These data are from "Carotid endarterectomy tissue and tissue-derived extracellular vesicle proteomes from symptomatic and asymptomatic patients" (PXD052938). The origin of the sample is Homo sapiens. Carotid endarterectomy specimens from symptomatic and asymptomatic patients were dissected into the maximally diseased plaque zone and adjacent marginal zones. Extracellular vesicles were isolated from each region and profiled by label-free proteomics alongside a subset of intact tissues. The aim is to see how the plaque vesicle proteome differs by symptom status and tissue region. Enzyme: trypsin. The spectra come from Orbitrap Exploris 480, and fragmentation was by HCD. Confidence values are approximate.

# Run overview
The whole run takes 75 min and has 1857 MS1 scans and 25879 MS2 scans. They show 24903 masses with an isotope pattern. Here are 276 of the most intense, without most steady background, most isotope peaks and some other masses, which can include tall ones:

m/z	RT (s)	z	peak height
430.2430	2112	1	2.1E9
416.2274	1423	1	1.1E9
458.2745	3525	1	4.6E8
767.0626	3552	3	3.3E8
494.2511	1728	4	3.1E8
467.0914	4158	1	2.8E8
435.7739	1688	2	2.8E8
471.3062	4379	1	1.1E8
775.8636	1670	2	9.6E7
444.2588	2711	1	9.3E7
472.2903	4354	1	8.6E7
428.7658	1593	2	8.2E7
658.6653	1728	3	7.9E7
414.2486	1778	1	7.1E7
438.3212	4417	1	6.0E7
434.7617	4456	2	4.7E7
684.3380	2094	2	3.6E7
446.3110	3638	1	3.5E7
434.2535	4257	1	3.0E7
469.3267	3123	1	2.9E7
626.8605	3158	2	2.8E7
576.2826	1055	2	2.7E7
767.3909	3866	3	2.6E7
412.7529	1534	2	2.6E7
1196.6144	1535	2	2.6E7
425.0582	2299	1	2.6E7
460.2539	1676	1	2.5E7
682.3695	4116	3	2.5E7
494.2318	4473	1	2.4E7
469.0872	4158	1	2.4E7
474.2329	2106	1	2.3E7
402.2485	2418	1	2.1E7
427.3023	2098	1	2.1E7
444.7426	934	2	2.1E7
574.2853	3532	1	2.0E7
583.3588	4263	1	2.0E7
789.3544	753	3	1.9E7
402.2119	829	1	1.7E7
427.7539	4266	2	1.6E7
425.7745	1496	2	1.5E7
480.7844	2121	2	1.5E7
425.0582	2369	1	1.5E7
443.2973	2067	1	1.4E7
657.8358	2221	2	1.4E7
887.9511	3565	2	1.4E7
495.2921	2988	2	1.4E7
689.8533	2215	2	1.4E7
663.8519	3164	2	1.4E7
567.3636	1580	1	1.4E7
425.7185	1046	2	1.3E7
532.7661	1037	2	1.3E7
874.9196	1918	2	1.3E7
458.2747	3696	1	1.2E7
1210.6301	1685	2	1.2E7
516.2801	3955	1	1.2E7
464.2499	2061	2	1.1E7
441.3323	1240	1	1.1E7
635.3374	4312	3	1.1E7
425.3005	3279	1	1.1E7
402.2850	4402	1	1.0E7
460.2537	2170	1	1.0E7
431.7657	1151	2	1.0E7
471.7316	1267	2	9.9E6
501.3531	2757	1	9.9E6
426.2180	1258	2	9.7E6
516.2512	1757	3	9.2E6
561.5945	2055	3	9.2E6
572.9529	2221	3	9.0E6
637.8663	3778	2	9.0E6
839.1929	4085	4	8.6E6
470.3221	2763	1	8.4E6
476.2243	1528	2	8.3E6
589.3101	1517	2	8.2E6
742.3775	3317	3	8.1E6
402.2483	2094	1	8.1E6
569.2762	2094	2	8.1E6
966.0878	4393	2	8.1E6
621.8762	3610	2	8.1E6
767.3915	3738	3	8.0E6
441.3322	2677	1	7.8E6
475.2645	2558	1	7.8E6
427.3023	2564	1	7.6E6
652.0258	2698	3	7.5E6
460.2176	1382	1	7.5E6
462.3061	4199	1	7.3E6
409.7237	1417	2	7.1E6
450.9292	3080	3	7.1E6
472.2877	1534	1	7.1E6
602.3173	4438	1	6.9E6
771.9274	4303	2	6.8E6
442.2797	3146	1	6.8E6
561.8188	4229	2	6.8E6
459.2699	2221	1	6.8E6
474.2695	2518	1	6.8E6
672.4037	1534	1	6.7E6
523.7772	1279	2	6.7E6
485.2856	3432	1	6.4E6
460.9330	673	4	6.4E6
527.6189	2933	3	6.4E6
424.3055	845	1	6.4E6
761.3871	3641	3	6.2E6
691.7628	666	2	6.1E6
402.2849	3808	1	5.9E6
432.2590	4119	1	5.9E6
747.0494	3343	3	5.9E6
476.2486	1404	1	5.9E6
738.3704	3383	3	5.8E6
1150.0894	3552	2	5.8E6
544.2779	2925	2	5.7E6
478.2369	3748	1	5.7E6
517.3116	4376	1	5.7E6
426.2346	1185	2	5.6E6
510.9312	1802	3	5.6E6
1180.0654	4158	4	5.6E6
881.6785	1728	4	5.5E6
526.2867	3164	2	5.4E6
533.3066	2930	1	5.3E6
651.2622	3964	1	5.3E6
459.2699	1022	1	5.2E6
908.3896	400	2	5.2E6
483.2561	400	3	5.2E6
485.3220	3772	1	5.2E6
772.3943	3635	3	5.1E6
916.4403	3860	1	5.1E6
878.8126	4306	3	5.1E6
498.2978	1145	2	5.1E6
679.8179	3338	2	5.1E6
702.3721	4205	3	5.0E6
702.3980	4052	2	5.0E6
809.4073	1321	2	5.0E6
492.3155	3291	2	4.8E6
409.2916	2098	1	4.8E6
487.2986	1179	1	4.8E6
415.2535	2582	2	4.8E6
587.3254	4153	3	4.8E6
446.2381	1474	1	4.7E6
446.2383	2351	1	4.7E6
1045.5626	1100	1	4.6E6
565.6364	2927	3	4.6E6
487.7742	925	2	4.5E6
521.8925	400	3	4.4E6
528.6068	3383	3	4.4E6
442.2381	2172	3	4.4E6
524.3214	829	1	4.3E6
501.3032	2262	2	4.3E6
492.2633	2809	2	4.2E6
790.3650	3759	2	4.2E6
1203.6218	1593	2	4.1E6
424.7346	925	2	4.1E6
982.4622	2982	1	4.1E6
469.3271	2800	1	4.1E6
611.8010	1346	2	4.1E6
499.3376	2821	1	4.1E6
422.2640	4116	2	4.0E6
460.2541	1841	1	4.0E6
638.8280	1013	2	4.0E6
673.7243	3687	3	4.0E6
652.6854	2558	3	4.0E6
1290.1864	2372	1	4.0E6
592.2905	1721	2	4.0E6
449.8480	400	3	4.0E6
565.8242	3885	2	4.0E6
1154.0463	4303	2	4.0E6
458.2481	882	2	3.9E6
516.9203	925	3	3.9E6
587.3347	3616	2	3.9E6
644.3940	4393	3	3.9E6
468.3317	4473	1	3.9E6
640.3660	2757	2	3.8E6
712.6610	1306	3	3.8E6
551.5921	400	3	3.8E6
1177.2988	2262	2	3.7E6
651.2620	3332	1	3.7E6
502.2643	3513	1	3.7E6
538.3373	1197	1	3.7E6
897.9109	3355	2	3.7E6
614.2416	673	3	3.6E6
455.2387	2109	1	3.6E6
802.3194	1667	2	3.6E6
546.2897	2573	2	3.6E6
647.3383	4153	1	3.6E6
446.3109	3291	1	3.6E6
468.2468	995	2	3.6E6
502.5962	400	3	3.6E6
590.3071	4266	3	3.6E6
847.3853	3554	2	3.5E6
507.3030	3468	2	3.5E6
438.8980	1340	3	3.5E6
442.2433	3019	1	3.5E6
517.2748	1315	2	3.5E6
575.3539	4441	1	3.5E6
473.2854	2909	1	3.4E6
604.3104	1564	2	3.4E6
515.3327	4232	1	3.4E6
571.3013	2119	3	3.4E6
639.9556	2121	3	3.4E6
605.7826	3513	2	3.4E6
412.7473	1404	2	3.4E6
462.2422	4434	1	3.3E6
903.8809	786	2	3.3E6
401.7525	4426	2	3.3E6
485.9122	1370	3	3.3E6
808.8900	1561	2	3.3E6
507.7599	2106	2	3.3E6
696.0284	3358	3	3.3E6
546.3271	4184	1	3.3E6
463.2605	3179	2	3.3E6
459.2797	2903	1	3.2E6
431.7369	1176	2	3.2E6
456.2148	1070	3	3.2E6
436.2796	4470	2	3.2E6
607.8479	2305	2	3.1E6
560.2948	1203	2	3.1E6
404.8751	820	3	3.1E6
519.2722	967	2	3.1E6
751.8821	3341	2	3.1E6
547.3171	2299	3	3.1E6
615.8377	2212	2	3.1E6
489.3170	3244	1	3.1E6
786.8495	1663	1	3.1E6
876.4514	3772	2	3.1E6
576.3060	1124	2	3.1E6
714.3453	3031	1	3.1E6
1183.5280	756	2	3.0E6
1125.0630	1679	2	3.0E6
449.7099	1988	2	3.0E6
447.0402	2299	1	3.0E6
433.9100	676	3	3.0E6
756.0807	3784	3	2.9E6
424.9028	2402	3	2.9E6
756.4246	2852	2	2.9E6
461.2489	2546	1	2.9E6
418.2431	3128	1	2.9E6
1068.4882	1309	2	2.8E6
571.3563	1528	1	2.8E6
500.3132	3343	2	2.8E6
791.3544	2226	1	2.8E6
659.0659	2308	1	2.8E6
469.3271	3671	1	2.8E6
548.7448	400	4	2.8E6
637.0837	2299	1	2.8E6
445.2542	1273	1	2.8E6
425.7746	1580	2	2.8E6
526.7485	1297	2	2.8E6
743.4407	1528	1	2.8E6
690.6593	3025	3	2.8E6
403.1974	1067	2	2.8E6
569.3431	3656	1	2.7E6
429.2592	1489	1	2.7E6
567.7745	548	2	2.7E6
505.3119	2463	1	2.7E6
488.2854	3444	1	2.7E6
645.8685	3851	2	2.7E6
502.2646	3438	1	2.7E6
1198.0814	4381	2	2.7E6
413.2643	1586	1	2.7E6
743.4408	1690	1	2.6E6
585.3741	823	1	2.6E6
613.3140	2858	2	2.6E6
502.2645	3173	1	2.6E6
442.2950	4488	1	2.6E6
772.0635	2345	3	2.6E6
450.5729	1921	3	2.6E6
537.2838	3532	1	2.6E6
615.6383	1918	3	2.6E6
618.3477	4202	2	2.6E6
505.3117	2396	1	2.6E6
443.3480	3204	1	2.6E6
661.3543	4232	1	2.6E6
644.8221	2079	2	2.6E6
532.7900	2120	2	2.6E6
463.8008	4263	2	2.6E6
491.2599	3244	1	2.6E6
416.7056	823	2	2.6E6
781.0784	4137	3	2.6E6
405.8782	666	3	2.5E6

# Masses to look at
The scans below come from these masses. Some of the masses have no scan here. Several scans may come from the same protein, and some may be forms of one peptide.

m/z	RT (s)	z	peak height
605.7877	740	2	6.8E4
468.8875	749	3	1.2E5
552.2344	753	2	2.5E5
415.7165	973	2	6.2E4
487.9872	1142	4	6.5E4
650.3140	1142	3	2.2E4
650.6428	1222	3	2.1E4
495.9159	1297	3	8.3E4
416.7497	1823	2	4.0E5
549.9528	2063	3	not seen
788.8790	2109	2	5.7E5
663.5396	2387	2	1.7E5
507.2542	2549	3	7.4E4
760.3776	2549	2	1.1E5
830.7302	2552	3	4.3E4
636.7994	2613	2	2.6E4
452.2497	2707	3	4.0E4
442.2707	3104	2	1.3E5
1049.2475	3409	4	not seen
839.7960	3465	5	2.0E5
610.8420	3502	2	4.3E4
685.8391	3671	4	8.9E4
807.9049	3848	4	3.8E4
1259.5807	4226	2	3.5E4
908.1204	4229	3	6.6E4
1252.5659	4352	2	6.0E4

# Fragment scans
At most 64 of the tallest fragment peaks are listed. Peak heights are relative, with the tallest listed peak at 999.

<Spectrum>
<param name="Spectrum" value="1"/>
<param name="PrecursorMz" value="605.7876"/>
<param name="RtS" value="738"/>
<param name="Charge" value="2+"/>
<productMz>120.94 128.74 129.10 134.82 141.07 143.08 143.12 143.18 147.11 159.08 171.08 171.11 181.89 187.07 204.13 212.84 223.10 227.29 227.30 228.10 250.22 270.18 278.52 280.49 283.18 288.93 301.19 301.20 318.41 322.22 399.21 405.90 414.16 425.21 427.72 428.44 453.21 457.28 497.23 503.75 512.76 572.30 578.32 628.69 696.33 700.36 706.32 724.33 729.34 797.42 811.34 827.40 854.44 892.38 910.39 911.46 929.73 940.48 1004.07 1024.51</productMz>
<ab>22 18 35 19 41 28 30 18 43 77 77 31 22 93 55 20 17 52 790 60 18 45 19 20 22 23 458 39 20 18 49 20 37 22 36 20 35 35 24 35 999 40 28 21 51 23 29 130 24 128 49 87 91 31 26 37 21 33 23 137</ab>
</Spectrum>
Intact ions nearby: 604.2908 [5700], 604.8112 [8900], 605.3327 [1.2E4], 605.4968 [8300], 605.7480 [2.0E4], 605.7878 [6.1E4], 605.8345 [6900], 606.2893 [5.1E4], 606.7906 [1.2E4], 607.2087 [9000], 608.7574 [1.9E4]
Plausible peptides: {"GEP(+15.99)GGPGADGVPGK": "90%"}
Marked peaks: y1 at 147.11; y2 at 204.13; y3 at 301.19; y5 at 457.28; y6 at 572.30; y8 at 700.36; y9 at 797.42; y9++ at 399.21; y10 at 854.44; y10++ at 427.72; y11 at 911.46; y12 at 1024.51; y12++ at 512.76; b2 at 187.07; b5 at 414.16; b11 at 910.39; y1-H2O at 129.10; y3-H2O at 283.18; y12-H2O++ at 503.75; b11-H2O at 892.38; a2 at 159.08; internal-P(+15.99)G-CO at 143.08; internal-P(+15.99)G at 171.08; internal-P(+15.99)GG at 228.10; internal-P(+15.99)GGPGA at 453.21; internal-PGADGV at 497.23

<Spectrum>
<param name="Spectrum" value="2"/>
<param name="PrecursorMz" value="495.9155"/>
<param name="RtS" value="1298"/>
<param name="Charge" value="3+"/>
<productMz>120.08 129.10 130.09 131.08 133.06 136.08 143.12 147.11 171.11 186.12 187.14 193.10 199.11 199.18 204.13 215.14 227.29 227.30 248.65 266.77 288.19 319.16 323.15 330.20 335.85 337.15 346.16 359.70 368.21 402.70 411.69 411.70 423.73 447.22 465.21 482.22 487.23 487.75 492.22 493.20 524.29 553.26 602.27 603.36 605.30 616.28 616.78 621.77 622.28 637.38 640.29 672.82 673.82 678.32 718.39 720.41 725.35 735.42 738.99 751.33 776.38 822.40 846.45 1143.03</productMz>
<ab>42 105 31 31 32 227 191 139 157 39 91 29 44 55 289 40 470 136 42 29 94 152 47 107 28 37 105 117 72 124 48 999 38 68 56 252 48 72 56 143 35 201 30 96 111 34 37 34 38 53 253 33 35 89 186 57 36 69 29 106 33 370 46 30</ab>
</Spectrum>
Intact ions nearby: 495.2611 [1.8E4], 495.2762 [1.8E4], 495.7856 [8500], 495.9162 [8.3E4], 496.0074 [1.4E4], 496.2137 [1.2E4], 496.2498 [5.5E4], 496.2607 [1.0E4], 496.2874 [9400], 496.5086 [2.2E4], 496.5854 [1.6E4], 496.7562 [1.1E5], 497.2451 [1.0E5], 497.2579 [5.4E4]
Plausible peptides: {"LLRGYDQSAYDGK": "99%"}
Marked peaks: y1 at 147.11; y2 at 204.13; y3 at 319.16; y4 at 482.22; y5 at 553.26; y6 at 640.29; b5 at 603.36; b6 at 718.39; b6++ at 359.70; b7 at 846.45; b7++ at 423.73; y1-H2O at 129.10; y1-NH3 at 130.09; y2-H2O at 186.12; y6-H2O at 622.28; y7-NH3 at 751.33; y11-NH3++ at 621.77; y12-NH3++ at 678.32; a2 at 199.18; internal-RGYD at 492.22; imm Y at 136.08

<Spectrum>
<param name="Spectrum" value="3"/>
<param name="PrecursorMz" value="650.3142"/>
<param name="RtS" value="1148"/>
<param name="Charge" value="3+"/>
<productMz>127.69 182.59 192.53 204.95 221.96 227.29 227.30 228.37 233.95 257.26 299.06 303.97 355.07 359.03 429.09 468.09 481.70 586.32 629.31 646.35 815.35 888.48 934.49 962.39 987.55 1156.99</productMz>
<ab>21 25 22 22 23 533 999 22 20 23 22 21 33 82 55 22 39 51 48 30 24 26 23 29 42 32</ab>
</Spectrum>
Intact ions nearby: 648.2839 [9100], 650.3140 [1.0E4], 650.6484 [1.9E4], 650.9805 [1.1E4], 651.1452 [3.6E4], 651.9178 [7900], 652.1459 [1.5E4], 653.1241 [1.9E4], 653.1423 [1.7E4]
Plausible peptides: {"EERGDEVM(+15.99)VELAENGKK": "90%"}
Marked peaks: y6 at 646.35; y8 at 888.48; y9 at 987.55; b7 at 815.35; b8 at 962.39; b8++ at 481.70

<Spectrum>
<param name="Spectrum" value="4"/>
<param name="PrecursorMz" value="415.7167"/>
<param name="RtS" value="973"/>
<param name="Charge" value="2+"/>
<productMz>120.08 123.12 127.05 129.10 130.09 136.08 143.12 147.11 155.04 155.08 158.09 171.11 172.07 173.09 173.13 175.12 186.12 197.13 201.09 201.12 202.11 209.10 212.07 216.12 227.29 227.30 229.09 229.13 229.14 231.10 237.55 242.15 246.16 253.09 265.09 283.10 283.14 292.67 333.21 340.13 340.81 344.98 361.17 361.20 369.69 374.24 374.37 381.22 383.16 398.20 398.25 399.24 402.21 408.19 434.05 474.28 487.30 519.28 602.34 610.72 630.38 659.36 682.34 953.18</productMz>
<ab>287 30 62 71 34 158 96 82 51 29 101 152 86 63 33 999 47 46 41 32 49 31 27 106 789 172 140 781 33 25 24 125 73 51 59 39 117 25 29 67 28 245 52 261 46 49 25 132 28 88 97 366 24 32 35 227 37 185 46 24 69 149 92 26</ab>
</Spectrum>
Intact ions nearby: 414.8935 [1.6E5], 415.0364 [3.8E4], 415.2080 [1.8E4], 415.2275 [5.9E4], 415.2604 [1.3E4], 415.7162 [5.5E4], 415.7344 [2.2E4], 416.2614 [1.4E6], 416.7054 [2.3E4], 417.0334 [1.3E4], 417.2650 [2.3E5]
Plausible peptides: {"GNGQIWR": "99%"}
Marked peaks: y1 at 175.12; y2 at 361.20; y3 at 474.28; y4 at 602.34; y5 at 659.36; b2 at 172.07; b3 at 229.09; y1-NH3 at 158.09; b2-NH3 at 155.04; b3-NH3 at 212.07; b4-NH3 at 340.13

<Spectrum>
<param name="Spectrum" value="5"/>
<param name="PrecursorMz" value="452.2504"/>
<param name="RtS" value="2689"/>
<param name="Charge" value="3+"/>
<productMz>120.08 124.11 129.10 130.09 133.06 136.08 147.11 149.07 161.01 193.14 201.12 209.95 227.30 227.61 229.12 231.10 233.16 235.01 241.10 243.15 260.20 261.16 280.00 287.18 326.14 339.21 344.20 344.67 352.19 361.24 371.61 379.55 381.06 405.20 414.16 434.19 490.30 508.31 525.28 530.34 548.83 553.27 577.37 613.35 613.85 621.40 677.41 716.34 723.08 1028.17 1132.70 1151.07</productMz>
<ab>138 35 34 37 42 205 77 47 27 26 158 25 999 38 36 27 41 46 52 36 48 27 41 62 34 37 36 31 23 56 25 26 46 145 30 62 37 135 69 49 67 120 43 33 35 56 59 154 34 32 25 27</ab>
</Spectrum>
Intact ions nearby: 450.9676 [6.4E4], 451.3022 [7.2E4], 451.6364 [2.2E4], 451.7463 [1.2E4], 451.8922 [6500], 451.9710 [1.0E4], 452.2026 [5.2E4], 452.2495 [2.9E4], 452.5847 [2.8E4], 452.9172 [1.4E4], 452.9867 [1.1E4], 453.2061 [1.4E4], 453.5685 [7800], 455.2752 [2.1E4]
Plausible peptides: {"EEGRVYLFTIK": "99%"}
Marked peaks: y1 at 147.11; y2 at 260.20; y3 at 361.24; y4 at 508.31; y5 at 621.40; y9++ at 548.83; y10++ at 613.35; y1-H2O at 129.10; y1-NH3 at 130.09; y4-H2O at 490.30; b4-H2O++ at 227.61; b5-H2O at 553.27; b6-H2O at 716.34; a2 at 231.10; imm F at 120.08; imm Y at 136.08; y10++ M+1 at 613.85

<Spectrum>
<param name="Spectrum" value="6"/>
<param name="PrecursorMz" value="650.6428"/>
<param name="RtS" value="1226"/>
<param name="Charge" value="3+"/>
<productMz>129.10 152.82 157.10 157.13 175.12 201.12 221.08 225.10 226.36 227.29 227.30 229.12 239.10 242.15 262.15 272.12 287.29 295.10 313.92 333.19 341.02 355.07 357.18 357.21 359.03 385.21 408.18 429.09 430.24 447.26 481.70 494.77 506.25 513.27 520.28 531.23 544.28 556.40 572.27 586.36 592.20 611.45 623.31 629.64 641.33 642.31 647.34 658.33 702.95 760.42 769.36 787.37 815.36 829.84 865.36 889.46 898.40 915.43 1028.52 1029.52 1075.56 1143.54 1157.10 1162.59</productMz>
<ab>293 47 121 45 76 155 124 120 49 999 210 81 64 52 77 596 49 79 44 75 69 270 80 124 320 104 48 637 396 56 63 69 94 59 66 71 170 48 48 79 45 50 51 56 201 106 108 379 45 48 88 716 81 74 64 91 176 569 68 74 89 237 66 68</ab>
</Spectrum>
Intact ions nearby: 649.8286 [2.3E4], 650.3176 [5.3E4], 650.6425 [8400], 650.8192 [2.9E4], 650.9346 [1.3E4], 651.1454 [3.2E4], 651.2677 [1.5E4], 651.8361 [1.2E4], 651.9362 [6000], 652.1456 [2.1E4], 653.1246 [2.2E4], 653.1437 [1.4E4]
Against scan 3, this peptide measures about 0.99 Da heavier. The peaks in common include scan 3's b7 and b8++. Moved by the same mass: that scan's y6 to 647.34, y8 to 889.46.
Plausible peptides: {"EERGDEVM(+15.99)VELAEN(+0.98)GKK": "65%"}
Marked peaks: y4 at 447.26; y6 at 647.34; y7 at 760.42; y8 at 889.46; y9++ at 494.77; b7 at 815.36; b7++ at 408.18; b8++ at 481.70; b9++ at 531.23; y1-H2O at 129.10; b15-NH3++ at 829.84

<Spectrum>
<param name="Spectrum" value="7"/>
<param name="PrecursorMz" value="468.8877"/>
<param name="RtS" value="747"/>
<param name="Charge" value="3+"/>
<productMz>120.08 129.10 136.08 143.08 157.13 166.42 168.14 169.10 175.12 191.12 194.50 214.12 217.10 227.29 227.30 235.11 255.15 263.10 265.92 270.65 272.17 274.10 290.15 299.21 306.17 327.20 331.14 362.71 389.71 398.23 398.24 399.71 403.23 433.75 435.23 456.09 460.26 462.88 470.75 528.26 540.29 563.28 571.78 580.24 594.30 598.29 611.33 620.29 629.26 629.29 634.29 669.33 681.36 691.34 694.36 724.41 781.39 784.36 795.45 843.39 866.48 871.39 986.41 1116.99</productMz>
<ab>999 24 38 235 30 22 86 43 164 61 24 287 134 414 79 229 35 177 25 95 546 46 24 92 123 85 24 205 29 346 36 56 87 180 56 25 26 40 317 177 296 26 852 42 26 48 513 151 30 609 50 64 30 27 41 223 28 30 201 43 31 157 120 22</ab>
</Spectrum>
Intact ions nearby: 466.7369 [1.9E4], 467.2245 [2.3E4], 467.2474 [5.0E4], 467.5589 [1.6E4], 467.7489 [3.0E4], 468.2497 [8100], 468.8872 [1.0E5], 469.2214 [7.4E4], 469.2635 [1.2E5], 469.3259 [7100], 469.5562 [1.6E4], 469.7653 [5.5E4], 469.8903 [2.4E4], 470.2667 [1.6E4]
Plausible peptides: {"FDSDAASPRGEPR": "99%"}
Marked peaks: y1 at 175.12; y2 at 272.17; y7++ at 399.71; y8++ at 435.23; y9++ at 470.75; y10++ at 528.26; y11++ at 571.78; y12++ at 629.29; b2 at 263.10; y2-NH3 at 255.15; y6-NH3 at 694.36; y7-NH3 at 781.39; y12-H2O++ at 620.29; a2 at 235.11; precursor-H2O+++ at 462.88; internal-AA at 143.08; internal-SDA at 274.10; imm F at 120.08

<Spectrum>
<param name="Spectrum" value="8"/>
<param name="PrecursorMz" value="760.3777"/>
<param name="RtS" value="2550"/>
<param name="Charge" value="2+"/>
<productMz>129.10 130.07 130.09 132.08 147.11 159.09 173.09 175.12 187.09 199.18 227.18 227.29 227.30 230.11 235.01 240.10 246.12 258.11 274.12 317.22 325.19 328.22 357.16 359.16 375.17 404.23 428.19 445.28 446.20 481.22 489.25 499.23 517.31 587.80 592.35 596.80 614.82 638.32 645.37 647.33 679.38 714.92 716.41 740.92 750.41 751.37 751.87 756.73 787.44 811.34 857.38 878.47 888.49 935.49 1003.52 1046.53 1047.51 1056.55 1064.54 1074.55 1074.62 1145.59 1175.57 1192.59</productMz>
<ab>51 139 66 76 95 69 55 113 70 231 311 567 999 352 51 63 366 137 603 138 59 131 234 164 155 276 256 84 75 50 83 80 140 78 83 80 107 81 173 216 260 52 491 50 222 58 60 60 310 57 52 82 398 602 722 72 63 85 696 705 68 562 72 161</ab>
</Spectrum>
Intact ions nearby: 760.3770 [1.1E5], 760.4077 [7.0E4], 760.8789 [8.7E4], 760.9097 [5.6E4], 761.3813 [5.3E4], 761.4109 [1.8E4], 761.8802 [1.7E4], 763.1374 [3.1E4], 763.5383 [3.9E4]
Plausible peptides: {"SWTAADTAAQITQR": "99%"}
Marked peaks: y1 at 175.12; y3 at 404.23; y4 at 517.31; y5 at 645.37; y6 at 716.41; y7 at 787.44; y8 at 888.49; y9 at 1003.52; y10 at 1074.55; y11 at 1145.59; b2 at 274.12; b3 at 375.17; b4 at 446.20; y10-H2O at 1056.55; y12-H2O++ at 614.82; b3-H2O at 357.16; b4-H2O at 428.19; b5-H2O at 499.23; b9-H2O at 857.38; a2 at 246.12; precursor-H2O++ at 751.37; internal-TA at 173.09; internal-TQ at 230.11; internal-AAD at 258.11; internal-TAAD at 359.16; imm W at 159.09; precursor-H2O++ M+1 at 751.87

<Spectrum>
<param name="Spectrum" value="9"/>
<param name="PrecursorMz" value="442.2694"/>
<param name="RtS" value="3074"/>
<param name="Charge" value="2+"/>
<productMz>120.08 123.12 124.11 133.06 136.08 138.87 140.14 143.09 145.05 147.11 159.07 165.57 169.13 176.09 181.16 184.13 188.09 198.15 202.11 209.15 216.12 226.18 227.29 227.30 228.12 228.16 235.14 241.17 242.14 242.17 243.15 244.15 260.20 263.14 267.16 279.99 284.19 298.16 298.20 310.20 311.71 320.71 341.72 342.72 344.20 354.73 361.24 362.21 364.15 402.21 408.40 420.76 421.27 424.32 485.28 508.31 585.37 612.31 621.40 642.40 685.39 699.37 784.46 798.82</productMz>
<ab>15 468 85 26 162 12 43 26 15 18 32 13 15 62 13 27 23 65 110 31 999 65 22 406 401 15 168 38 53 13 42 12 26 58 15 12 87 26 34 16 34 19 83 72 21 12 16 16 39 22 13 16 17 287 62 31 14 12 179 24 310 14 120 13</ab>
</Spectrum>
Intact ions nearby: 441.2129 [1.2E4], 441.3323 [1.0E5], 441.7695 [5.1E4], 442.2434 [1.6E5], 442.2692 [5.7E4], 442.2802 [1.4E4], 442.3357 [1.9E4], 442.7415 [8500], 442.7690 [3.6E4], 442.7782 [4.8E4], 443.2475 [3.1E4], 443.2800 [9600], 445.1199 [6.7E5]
Against scan 5, this peptide measures about 471.21 Da lighter. Shared peaks include scan 5's y1, y2, y3, y4 and y5.
Plausible peptides: {"VYLFTIK": "99%"}
Marked peaks: y1 at 147.11; y2 at 260.20; y3 at 361.24; y4 at 508.31; y5 at 621.40; y6 at 784.46; b2 at 263.14; a2 at 235.14; imm F at 120.08; imm Y at 136.08

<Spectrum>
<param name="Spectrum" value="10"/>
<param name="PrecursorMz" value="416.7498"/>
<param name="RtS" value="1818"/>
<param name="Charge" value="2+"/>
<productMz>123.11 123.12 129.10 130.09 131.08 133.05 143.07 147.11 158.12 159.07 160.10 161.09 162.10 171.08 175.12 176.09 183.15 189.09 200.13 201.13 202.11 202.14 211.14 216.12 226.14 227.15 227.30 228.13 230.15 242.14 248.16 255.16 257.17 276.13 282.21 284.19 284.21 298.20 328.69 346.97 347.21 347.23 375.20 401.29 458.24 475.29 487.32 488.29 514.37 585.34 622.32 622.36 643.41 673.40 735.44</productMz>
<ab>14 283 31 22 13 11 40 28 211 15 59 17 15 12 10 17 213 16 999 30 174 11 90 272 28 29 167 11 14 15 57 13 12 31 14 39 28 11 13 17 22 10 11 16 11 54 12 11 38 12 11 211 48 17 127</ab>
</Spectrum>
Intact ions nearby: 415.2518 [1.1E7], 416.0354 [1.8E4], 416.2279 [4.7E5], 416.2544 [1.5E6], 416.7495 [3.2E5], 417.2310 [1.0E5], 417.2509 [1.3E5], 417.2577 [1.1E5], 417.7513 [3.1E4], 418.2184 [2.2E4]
Plausible peptides: {"PLFGAVTK": "99%"}
Marked peaks: y1 at 147.11; y2 at 248.16; y3 at 347.23; y5 at 475.29; y6 at 622.36; y7 at 735.44; b2 at 211.14; b6 at 585.34; y1-H2O at 129.10; y1-NH3 at 130.09; y2-H2O at 230.15; y4-NH3++ at 201.13; a2 at 183.15; internal-GAV at 228.13; internal-FGA at 276.13; internal-FGAV at 375.20

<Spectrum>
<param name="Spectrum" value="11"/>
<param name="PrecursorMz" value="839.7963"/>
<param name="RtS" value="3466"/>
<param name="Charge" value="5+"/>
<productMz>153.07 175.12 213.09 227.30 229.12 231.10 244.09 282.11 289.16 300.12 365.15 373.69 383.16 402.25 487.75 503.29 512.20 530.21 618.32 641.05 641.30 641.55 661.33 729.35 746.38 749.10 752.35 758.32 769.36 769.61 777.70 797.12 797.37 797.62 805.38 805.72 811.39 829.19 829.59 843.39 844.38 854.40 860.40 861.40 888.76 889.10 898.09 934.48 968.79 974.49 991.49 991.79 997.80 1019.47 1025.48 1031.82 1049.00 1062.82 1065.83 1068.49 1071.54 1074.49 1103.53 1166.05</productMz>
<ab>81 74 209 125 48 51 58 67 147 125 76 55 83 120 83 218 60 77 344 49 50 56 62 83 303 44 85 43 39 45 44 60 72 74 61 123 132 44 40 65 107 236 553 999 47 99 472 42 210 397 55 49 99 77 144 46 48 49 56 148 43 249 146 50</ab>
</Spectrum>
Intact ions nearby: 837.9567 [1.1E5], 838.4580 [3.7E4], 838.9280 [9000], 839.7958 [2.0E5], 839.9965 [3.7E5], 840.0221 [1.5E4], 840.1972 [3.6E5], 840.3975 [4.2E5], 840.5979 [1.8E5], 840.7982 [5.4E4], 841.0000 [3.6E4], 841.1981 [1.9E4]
Plausible peptides: {"EQGLRDIASTPHELYRN(+0.98)DYATM(+15.99)LPDSTEIDQDTINR": "75%", "EQ(+0.98)GLRDIASTPHELYRNDYATM(+15.99)LPDSTEIDQDTINR": "5%"}
The doubt is over which residue is modified.
Marked peaks (first sequence): y1 at 175.12; y2 at 289.16; y3 at 402.25; y4 at 503.29; y5 at 618.32; y6 at 746.38; y6++ at 373.69; y7 at 861.40; y8 at 974.49; y8++ at 487.75; y9 at 1103.53; y13++ at 752.35; b10 at 1071.54; b17++ at 991.49; b17+++ at 661.33; b18++ at 1049.00; b20++ at 1166.05; b20+++ at 777.70; b21+++ at 811.39; b22+++ at 860.40; b23+++ at 898.09; b25+++ at 968.79; b26+++ at 997.80; b28+++ at 1074.49; y6-NH3 at 729.35; y7-H2O at 843.39; y7-NH3 at 844.38; internal-PD at 213.09; internal-DI at 229.12; internal-TE at 231.10; internal-DQ at 244.09; internal-PDS-H2O at 282.11; internal-PDS at 300.12; internal-PDSTE at 530.21

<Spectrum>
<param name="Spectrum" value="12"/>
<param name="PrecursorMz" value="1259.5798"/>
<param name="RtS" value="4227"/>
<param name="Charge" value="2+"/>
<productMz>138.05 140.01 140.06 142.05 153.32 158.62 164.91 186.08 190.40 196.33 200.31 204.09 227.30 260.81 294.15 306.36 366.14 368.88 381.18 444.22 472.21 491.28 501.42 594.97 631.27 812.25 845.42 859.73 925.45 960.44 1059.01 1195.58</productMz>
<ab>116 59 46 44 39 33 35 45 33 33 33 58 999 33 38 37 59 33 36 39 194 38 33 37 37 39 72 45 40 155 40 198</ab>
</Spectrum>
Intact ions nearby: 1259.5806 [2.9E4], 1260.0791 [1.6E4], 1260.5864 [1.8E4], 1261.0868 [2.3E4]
Plausible peptides: {"RAEDYPIDLYYLM(+15.99)DLSYSM(+15.99)K": "90%"}
Marked peaks: y2 at 294.15; y3 at 381.18; y5 at 631.27; b4 at 472.21; b7 at 845.42; b8 at 960.44; a4 at 444.22

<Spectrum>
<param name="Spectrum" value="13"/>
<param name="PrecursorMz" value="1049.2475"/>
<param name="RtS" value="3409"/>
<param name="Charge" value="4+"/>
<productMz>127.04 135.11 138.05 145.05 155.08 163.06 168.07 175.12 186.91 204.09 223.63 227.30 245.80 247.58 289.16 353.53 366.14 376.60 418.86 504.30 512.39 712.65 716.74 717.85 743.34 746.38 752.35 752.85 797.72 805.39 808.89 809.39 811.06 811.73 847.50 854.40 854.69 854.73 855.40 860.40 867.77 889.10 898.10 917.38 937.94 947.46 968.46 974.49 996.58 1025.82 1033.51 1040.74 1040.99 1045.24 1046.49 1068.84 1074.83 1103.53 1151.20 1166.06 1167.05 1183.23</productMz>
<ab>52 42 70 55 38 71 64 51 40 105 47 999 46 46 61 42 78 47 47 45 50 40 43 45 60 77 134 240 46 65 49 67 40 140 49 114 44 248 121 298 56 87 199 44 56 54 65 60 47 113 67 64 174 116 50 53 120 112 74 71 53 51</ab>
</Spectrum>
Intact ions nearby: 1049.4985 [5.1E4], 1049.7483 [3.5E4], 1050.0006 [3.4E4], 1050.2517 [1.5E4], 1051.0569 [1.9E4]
Plausible peptides: {"EQGLRDIASTPHELYRNDYATM(+15.99)LPDSTEIDQDTINR": "90%"}
Marked peaks: y1 at 175.12; y2 at 289.16; y6 at 746.38; y8 at 974.49; y9 at 1103.53; y13++ at 752.35; y14++ at 808.89; y17++ at 968.46; b13++ at 717.85; b21+++ at 811.06; y13-H2O++ at 743.34; y13++ M+1 at 752.85; y14++ M+1 at 809.39

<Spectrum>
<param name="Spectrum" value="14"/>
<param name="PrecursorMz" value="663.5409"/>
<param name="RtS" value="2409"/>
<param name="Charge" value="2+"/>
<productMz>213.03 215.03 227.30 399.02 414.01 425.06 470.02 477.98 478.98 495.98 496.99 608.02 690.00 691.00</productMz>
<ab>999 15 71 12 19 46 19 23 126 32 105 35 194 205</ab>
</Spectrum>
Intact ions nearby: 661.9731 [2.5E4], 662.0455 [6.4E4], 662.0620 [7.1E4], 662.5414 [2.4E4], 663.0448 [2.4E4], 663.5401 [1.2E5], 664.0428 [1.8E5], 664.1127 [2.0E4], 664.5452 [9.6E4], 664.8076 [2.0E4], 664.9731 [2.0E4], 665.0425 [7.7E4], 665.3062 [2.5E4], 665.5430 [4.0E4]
Plausible peptides: no reliable match

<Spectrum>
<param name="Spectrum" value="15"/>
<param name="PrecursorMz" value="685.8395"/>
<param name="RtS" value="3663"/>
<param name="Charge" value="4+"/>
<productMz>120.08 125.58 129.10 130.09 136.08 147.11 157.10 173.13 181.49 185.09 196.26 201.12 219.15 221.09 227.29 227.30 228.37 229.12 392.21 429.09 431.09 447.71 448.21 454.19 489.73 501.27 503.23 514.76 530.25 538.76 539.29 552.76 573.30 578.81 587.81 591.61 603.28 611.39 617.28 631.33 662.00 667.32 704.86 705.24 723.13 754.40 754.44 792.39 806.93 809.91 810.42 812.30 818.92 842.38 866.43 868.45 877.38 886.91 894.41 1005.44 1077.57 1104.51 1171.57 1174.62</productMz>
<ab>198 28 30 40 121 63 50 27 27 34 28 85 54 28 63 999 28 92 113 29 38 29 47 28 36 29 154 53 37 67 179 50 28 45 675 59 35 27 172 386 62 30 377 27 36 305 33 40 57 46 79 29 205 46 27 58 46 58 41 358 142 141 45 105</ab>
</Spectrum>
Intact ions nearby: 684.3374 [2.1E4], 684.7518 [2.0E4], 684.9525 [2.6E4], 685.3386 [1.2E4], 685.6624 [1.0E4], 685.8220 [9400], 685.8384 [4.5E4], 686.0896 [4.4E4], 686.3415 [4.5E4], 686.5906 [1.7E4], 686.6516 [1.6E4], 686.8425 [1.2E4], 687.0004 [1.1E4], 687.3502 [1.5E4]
Plausible peptides: {"YGGLHFSDQVEVFSPPGSDRASFIK": "90%"}
Marked peaks: y1 at 147.11; y10 at 1077.57; y10++ at 539.29; y11 at 1174.62; y11++ at 587.81; y11+++ at 392.21; y12++ at 631.33; y13++ at 704.86; y14++ at 754.40; y15++ at 818.92; y16++ at 868.45; b2 at 221.09; b8 at 877.38; b9 at 1005.44; b9++ at 503.23; b10 at 1104.51; b10++ at 552.76; b11++ at 617.28; y1-H2O at 129.10; y1-NH3 at 130.09; y11-H2O++ at 578.81; y15-H2O++ at 809.91; internal-SP-CO at 157.10; internal-SP at 185.09; internal-VE-CO at 201.12; internal-VE at 229.12; internal-PPGSD at 454.19; imm F at 120.08; imm Y at 136.08; y15-H2O++ M+1 at 810.42

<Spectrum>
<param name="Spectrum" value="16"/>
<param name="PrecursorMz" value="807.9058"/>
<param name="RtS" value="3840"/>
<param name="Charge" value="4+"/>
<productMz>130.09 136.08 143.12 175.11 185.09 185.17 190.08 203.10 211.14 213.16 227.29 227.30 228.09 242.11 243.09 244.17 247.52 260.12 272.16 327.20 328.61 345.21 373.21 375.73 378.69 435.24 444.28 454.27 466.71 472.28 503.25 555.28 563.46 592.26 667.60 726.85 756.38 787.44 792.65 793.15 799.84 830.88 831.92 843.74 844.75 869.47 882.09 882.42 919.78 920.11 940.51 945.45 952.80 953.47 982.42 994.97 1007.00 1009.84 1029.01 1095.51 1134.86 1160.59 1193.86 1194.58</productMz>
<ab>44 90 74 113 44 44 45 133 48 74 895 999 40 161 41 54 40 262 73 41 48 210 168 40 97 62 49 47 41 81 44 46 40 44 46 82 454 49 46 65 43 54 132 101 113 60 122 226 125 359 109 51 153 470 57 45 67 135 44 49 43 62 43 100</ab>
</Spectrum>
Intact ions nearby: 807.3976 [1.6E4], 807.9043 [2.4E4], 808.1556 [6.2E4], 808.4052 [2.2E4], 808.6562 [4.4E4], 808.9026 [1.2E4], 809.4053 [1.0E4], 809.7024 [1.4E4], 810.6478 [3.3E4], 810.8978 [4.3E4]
Plausible peptides: {"TTGIVLDSGDGVTHNVPIYEGYALP(+15.99)HAIM(+15.99)R": "30%"}
Marked peaks: y3 at 435.24; y6 at 756.38; y6++ at 378.69; y7 at 869.47; y8 at 940.51; y10 at 1160.59; y12++ at 726.85; y14++ at 831.92; y17++ at 1007.00; y23+++ at 843.74; y24+++ at 882.09; y25+++ at 919.78; y26+++ at 952.80; b2 at 203.10; b3 at 260.12; b4 at 373.21; b5 at 472.28; b2-H2O at 185.09; b3-H2O at 242.11; b5-H2O at 454.27; a2 at 175.11; a4 at 345.21; a5 at 444.28; internal-TGI at 272.16; internal-PIYE at 503.25; imm Y at 136.08; y24+++ M+1 at 882.42; y25+++ M+1 at 920.11

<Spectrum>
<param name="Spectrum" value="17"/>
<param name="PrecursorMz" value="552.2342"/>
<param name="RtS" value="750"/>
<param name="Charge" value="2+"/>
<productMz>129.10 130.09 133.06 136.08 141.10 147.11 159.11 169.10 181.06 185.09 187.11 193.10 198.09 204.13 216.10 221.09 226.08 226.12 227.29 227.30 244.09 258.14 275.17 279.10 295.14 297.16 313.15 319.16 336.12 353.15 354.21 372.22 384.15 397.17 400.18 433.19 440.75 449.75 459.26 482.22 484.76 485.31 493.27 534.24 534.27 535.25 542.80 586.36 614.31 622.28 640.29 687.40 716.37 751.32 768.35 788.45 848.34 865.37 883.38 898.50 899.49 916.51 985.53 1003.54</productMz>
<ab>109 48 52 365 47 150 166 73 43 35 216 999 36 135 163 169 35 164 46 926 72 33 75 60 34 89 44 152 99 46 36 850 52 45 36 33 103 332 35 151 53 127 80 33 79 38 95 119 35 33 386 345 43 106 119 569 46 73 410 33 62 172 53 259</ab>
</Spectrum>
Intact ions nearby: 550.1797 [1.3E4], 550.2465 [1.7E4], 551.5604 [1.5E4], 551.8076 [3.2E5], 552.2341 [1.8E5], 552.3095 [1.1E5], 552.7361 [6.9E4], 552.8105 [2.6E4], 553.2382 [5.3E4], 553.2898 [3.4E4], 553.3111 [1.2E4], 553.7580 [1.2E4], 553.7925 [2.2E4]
Relative to scan 2, the neutral mass is about 382.27 Da lighter. Shared peaks include that scan's y1, y2, y3, y4 and y6. Shifted by that mass: that scan's b5 to 221.09 (b2 here), b6 to 336.12 (b3 here).
Plausible peptides: {"GYDQSAYDGK": "99%"}
Marked peaks: y1 at 147.11; y2 at 204.13; y3 at 319.16; y4 at 482.22; y6 at 640.29; y7 at 768.35; y8 at 883.38; b2 at 221.09; b3 at 336.12; y1-H2O at 129.10; y1-NH3 at 130.09; y2-NH3 at 187.11; y5-H2O at 535.25; y6-H2O at 622.28; y7-NH3 at 751.32; y8-H2O at 865.37; y8-H2O++ at 433.19; a2 at 193.10; imm Y at 136.08

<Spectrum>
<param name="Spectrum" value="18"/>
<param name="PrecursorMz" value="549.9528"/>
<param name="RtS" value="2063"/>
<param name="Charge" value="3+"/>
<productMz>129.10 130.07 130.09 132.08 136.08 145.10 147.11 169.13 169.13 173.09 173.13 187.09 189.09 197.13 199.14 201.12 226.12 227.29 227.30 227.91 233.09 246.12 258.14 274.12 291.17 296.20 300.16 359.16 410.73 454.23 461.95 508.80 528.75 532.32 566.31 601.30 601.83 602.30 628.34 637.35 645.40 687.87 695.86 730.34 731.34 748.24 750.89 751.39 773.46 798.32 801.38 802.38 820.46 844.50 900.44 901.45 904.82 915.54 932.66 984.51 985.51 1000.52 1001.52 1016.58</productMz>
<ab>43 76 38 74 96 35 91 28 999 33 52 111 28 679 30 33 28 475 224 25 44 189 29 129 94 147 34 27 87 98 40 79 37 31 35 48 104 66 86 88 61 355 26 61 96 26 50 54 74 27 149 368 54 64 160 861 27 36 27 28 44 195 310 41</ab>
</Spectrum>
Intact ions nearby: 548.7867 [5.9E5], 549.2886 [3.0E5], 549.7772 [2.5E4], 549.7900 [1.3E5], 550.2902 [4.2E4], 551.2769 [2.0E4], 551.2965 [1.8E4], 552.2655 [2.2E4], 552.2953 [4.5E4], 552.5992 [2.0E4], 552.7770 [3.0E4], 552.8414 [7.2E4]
Compared with scan 8, this peptide measures about 128.10 Da heavier. Recurring here: that scan's b2. Moved by the same mass: scan 8's y3 to 532.32 (y4 here), y4 to 645.40 (y5 here), y5 to 773.46 (y6 here), y6 to 844.50 (y7 here), y7 to 915.54 (y8 here).
Plausible peptides: {"SWTAADTAAQITQRK": "99%"}
Marked peaks: y1 at 147.11; y4 at 532.32; y5 at 645.40; y6 at 773.46; y7 at 844.50; y8 at 915.54; y9 at 1016.58; y9++ at 508.80; y10++ at 566.31; y11++ at 601.83; y12++ at 637.35; y13++ at 687.87; b2 at 274.12; y1-H2O at 129.10; y1-NH3 at 130.09; y12-H2O++ at 628.34; a2 at 246.12

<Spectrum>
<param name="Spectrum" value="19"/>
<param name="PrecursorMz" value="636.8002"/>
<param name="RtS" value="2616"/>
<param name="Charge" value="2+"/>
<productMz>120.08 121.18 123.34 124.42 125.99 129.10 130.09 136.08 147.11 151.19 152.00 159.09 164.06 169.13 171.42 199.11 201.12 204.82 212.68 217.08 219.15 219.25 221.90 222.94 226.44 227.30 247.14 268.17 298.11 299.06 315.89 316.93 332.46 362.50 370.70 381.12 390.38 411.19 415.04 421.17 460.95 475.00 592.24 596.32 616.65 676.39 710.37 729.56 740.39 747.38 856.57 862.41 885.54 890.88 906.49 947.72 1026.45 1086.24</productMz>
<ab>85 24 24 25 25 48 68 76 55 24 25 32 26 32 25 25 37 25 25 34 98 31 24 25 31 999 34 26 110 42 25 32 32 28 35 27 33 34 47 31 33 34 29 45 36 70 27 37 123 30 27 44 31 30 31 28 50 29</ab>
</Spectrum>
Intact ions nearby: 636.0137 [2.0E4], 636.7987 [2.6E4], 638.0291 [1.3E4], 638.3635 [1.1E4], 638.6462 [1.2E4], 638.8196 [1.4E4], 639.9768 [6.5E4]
Plausible peptides: {"FVYHLSDLC(+47.98)K": "90%"}
Marked peaks: y1 at 147.11; y2 at 298.11; y3 at 411.19; y8 at 1026.45; b2 at 247.14; b6 at 747.38; b7 at 862.41; y1-H2O at 129.10; y1-NH3 at 130.09; a2 at 219.15; imm F at 120.08; imm Y at 136.08

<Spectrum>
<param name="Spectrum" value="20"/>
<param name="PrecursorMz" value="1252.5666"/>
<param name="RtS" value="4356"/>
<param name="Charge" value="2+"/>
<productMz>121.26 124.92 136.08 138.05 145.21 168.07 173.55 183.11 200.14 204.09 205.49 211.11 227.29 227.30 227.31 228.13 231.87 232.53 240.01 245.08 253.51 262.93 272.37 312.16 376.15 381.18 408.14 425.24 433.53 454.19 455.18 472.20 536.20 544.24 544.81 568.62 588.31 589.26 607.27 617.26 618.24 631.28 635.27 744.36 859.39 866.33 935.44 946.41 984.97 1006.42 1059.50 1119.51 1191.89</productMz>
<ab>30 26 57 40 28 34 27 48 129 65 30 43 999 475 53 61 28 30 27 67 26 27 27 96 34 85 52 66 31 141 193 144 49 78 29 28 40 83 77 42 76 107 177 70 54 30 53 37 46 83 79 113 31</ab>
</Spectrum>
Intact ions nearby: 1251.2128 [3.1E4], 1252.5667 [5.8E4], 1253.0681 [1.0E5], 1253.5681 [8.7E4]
Plausible peptides: {"QVEDYPVDIYYLM(+15.99)DLSYSM(+15.99)K": "99%"}
Marked peaks: y3 at 381.18; y4 at 544.24; y5 at 631.28; y6 at 744.36; y7 at 859.39; y8 at 1006.42; y9 at 1119.51; y15++ at 935.44; b2 at 228.13; b4 at 472.20; b5 at 635.27; b8 at 946.41; b9 at 1059.50; b2-NH3 at 211.11; b4-H2O at 454.19; b4-NH3 at 455.18; b5-H2O at 617.26; b5-NH3 at 618.24; a2 at 200.14; a5 at 607.27; internal-PVD at 312.16; internal-DYP at 376.15; internal-EDY at 408.14; internal-PVDI at 425.24; internal-PVDIY at 588.31; imm Y at 136.08

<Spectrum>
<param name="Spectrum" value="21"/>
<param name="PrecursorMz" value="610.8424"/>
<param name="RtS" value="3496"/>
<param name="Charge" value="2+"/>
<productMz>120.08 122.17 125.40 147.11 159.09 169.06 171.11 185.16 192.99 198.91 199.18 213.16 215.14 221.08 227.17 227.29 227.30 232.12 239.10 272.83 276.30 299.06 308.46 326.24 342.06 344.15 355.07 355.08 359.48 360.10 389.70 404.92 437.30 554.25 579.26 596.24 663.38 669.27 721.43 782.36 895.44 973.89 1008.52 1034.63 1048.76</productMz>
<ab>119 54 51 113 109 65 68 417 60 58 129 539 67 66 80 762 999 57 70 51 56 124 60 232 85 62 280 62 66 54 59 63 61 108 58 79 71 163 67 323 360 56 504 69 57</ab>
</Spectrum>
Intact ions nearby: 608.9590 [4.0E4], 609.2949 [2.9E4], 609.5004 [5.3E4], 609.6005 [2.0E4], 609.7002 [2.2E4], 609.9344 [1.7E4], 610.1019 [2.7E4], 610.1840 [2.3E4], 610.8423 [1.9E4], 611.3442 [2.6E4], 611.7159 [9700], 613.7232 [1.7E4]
Plausible peptides: {"VLLLIDDEYK": "99%"}
Marked peaks: y1 at 147.11; y4 at 554.25; y5 at 669.27; y6 at 782.36; y7 at 895.44; y8 at 1008.52; b2 at 213.16; b3 at 326.24; a2 at 185.16; internal-IDD at 344.15; internal-DDE at 360.10

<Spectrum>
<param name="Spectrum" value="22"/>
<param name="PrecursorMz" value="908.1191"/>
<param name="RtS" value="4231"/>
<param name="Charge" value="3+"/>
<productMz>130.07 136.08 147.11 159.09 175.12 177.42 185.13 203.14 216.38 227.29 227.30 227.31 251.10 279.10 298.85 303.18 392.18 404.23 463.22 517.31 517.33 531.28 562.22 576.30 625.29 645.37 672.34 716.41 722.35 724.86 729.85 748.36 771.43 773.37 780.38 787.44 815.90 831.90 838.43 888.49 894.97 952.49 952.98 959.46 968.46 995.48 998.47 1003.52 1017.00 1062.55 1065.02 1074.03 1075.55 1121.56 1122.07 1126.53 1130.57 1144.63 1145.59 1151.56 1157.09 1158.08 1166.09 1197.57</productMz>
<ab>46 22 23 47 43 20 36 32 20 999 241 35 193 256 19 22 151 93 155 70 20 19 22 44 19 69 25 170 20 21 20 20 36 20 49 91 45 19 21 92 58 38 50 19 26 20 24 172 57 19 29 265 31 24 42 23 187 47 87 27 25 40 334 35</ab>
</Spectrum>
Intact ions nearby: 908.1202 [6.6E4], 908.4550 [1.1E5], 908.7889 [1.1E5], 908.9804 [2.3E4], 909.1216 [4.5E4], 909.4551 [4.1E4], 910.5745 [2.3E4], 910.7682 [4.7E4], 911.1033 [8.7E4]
Compared with scan 8, this peptide measures about 1202.59 Da heavier. Shared peaks include scan 8's y3, y4, y5, y6, y7, y8, y9 and y11.
Plausible peptides: {"DYIALNEDLRSWTAADTAAQITQR": "99%"}
Marked peaks: y1 at 175.12; y2 at 303.18; y3 at 404.23; y4 at 517.31; y5 at 645.37; y6 at 716.41; y7 at 787.44; y8 at 888.49; y9 at 1003.52; y11 at 1145.59; y15++ at 838.43; y16++ at 894.97; y17++ at 952.49; y18++ at 1017.00; y19++ at 1074.03; y20++ at 1130.57; y21++ at 1166.09; b2 at 279.10; b3 at 392.18; b4 at 463.22; b5 at 576.30; b17++ at 968.46; y19-H2O++ at 1065.02; y20-H2O++ at 1121.56; y21-H2O++ at 1157.09; b6-H2O at 672.34; b12-H2O++ at 729.85; b13-H2O++ at 780.38; b14-H2O++ at 815.90; b17-H2O++ at 959.46; b21-NH3++ at 1151.56; a2 at 251.10; internal-IA at 185.13; imm Y at 136.08; imm W at 159.09; y17++ M+1 at 952.98; y20-H2O++ M+1 at 1122.07

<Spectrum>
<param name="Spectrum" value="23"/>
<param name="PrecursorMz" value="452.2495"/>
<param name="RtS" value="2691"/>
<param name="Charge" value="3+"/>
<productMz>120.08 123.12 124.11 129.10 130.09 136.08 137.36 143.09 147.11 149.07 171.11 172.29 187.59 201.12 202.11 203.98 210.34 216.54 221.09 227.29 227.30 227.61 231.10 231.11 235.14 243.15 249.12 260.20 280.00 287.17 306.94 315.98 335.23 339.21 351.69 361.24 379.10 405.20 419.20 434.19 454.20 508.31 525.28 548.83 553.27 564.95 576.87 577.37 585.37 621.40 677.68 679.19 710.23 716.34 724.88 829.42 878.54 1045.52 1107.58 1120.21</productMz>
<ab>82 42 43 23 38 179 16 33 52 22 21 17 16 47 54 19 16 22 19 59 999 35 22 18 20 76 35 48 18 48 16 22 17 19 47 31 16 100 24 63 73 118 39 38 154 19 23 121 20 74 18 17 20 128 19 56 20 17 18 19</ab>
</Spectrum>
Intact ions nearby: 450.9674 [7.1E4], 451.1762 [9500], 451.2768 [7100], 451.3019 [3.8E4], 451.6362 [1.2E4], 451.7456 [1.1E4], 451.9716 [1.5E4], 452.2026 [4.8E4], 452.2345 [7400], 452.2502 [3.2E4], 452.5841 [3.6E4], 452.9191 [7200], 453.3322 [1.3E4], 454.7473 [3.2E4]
Same precursor as scan 5 and at about the same time. Recurring here: that scan's y1, y2, y3, y4, y5 and y9++.
Plausible peptides: {"EEGRVYLFTIK": "99%"}
Marked peaks: y1 at 147.11; y2 at 260.20; y3 at 361.24; y4 at 508.31; y5 at 621.40; y9++ at 548.83; y1-H2O at 129.10; y1-NH3 at 130.09; b4-H2O at 454.20; b4-H2O++ at 227.61; b5-H2O at 553.27; b6-H2O at 716.34; b7-H2O at 829.42; a2 at 231.10; imm F at 120.08; imm Y at 136.08

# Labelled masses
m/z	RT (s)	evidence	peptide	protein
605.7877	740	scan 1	GEP(+15.99)GGPGADGVPGK	COL3A1
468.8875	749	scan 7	FDSDAASPRGEPR	HLA-C
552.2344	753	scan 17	GYDQSAYDGK	HLA-C
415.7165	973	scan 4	GNGQIWR	CD163
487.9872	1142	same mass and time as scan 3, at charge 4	EERGDEVM(+15.99)VELAENGKK	MYH10
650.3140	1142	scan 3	EERGDEVM(+15.99)VELAENGKK	MYH10
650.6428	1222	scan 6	EERGDEVM(+15.99)VELAEN(+0.98)GKK (uncertain)	MYH10, if the peptide is right
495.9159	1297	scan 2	LLRGYDQSAYDGK	HLA-C
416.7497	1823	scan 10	PLFGAVTK	FBN1
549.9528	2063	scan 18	SWTAADTAAQITQRK	HLA-C (or a close relative)
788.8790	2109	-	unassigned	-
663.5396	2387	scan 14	unassigned	-
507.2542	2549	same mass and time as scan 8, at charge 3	SWTAADTAAQITQR	HLA-C (or a close relative)
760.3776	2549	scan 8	SWTAADTAAQITQR	HLA-C (or a close relative)
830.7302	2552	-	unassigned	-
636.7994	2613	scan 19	FVYHLSDLC(+47.98)K	JCHAIN
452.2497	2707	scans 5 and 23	EEGRVYLFTIK	ITGA2
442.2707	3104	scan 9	VYLFTIK	ITGA2
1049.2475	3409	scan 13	EQGLRDIASTPHELYRNDYATM(+15.99)LPDSTEIDQDTINR	COL6A2
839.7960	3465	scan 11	EQGLRDIASTPHELYRN(+0.98)DYATM(+15.99)LPDSTEIDQDTINR (uncertain)	COL6A2, if the peptide is right
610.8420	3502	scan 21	VLLLIDDEYK	EMC1
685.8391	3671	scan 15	YGGLHFSDQVEVFSPPGSDRASFIK	COL6A2
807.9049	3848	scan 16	TTGIVLDSGDGVTHNVPIYEGYALP(+15.99)HAIM(+15.99)R (only a guess)	ACTA2 (or a close relative), if the peptide is right
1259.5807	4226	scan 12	RAEDYPIDLYYLM(+15.99)DLSYSM(+15.99)K	ITGB1
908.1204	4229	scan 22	DYIALNEDLRSWTAADTAAQITQR	HLA-C (or a close relative)
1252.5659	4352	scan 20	QVEDYPVDIYYLM(+15.99)DLSYSM(+15.99)K	ITGB3

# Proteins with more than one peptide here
- Scans 2, 7, 8, 17, 18 and 22: 6 peptides of HLA class I histocompatibility antigen, C alpha chain (HLA-C, P10321). These scans cover residues 60-72 and 133-170 of its 366 residues. 3 of the peptides could also come from a close relative.
- Scans 5, 9 and 23: 2 peptides of Integrin alpha-2 (ITGA2, P17301). These scans cover residues 523-533 of its 1181 residues.
- Scans 13 and 15: 2 peptides of Collagen alpha-2(VI) chain (COL6A2, P12110). These scans cover residues 96-120 and 198-233 of its 1019 residues. Scan 11 may belong here too.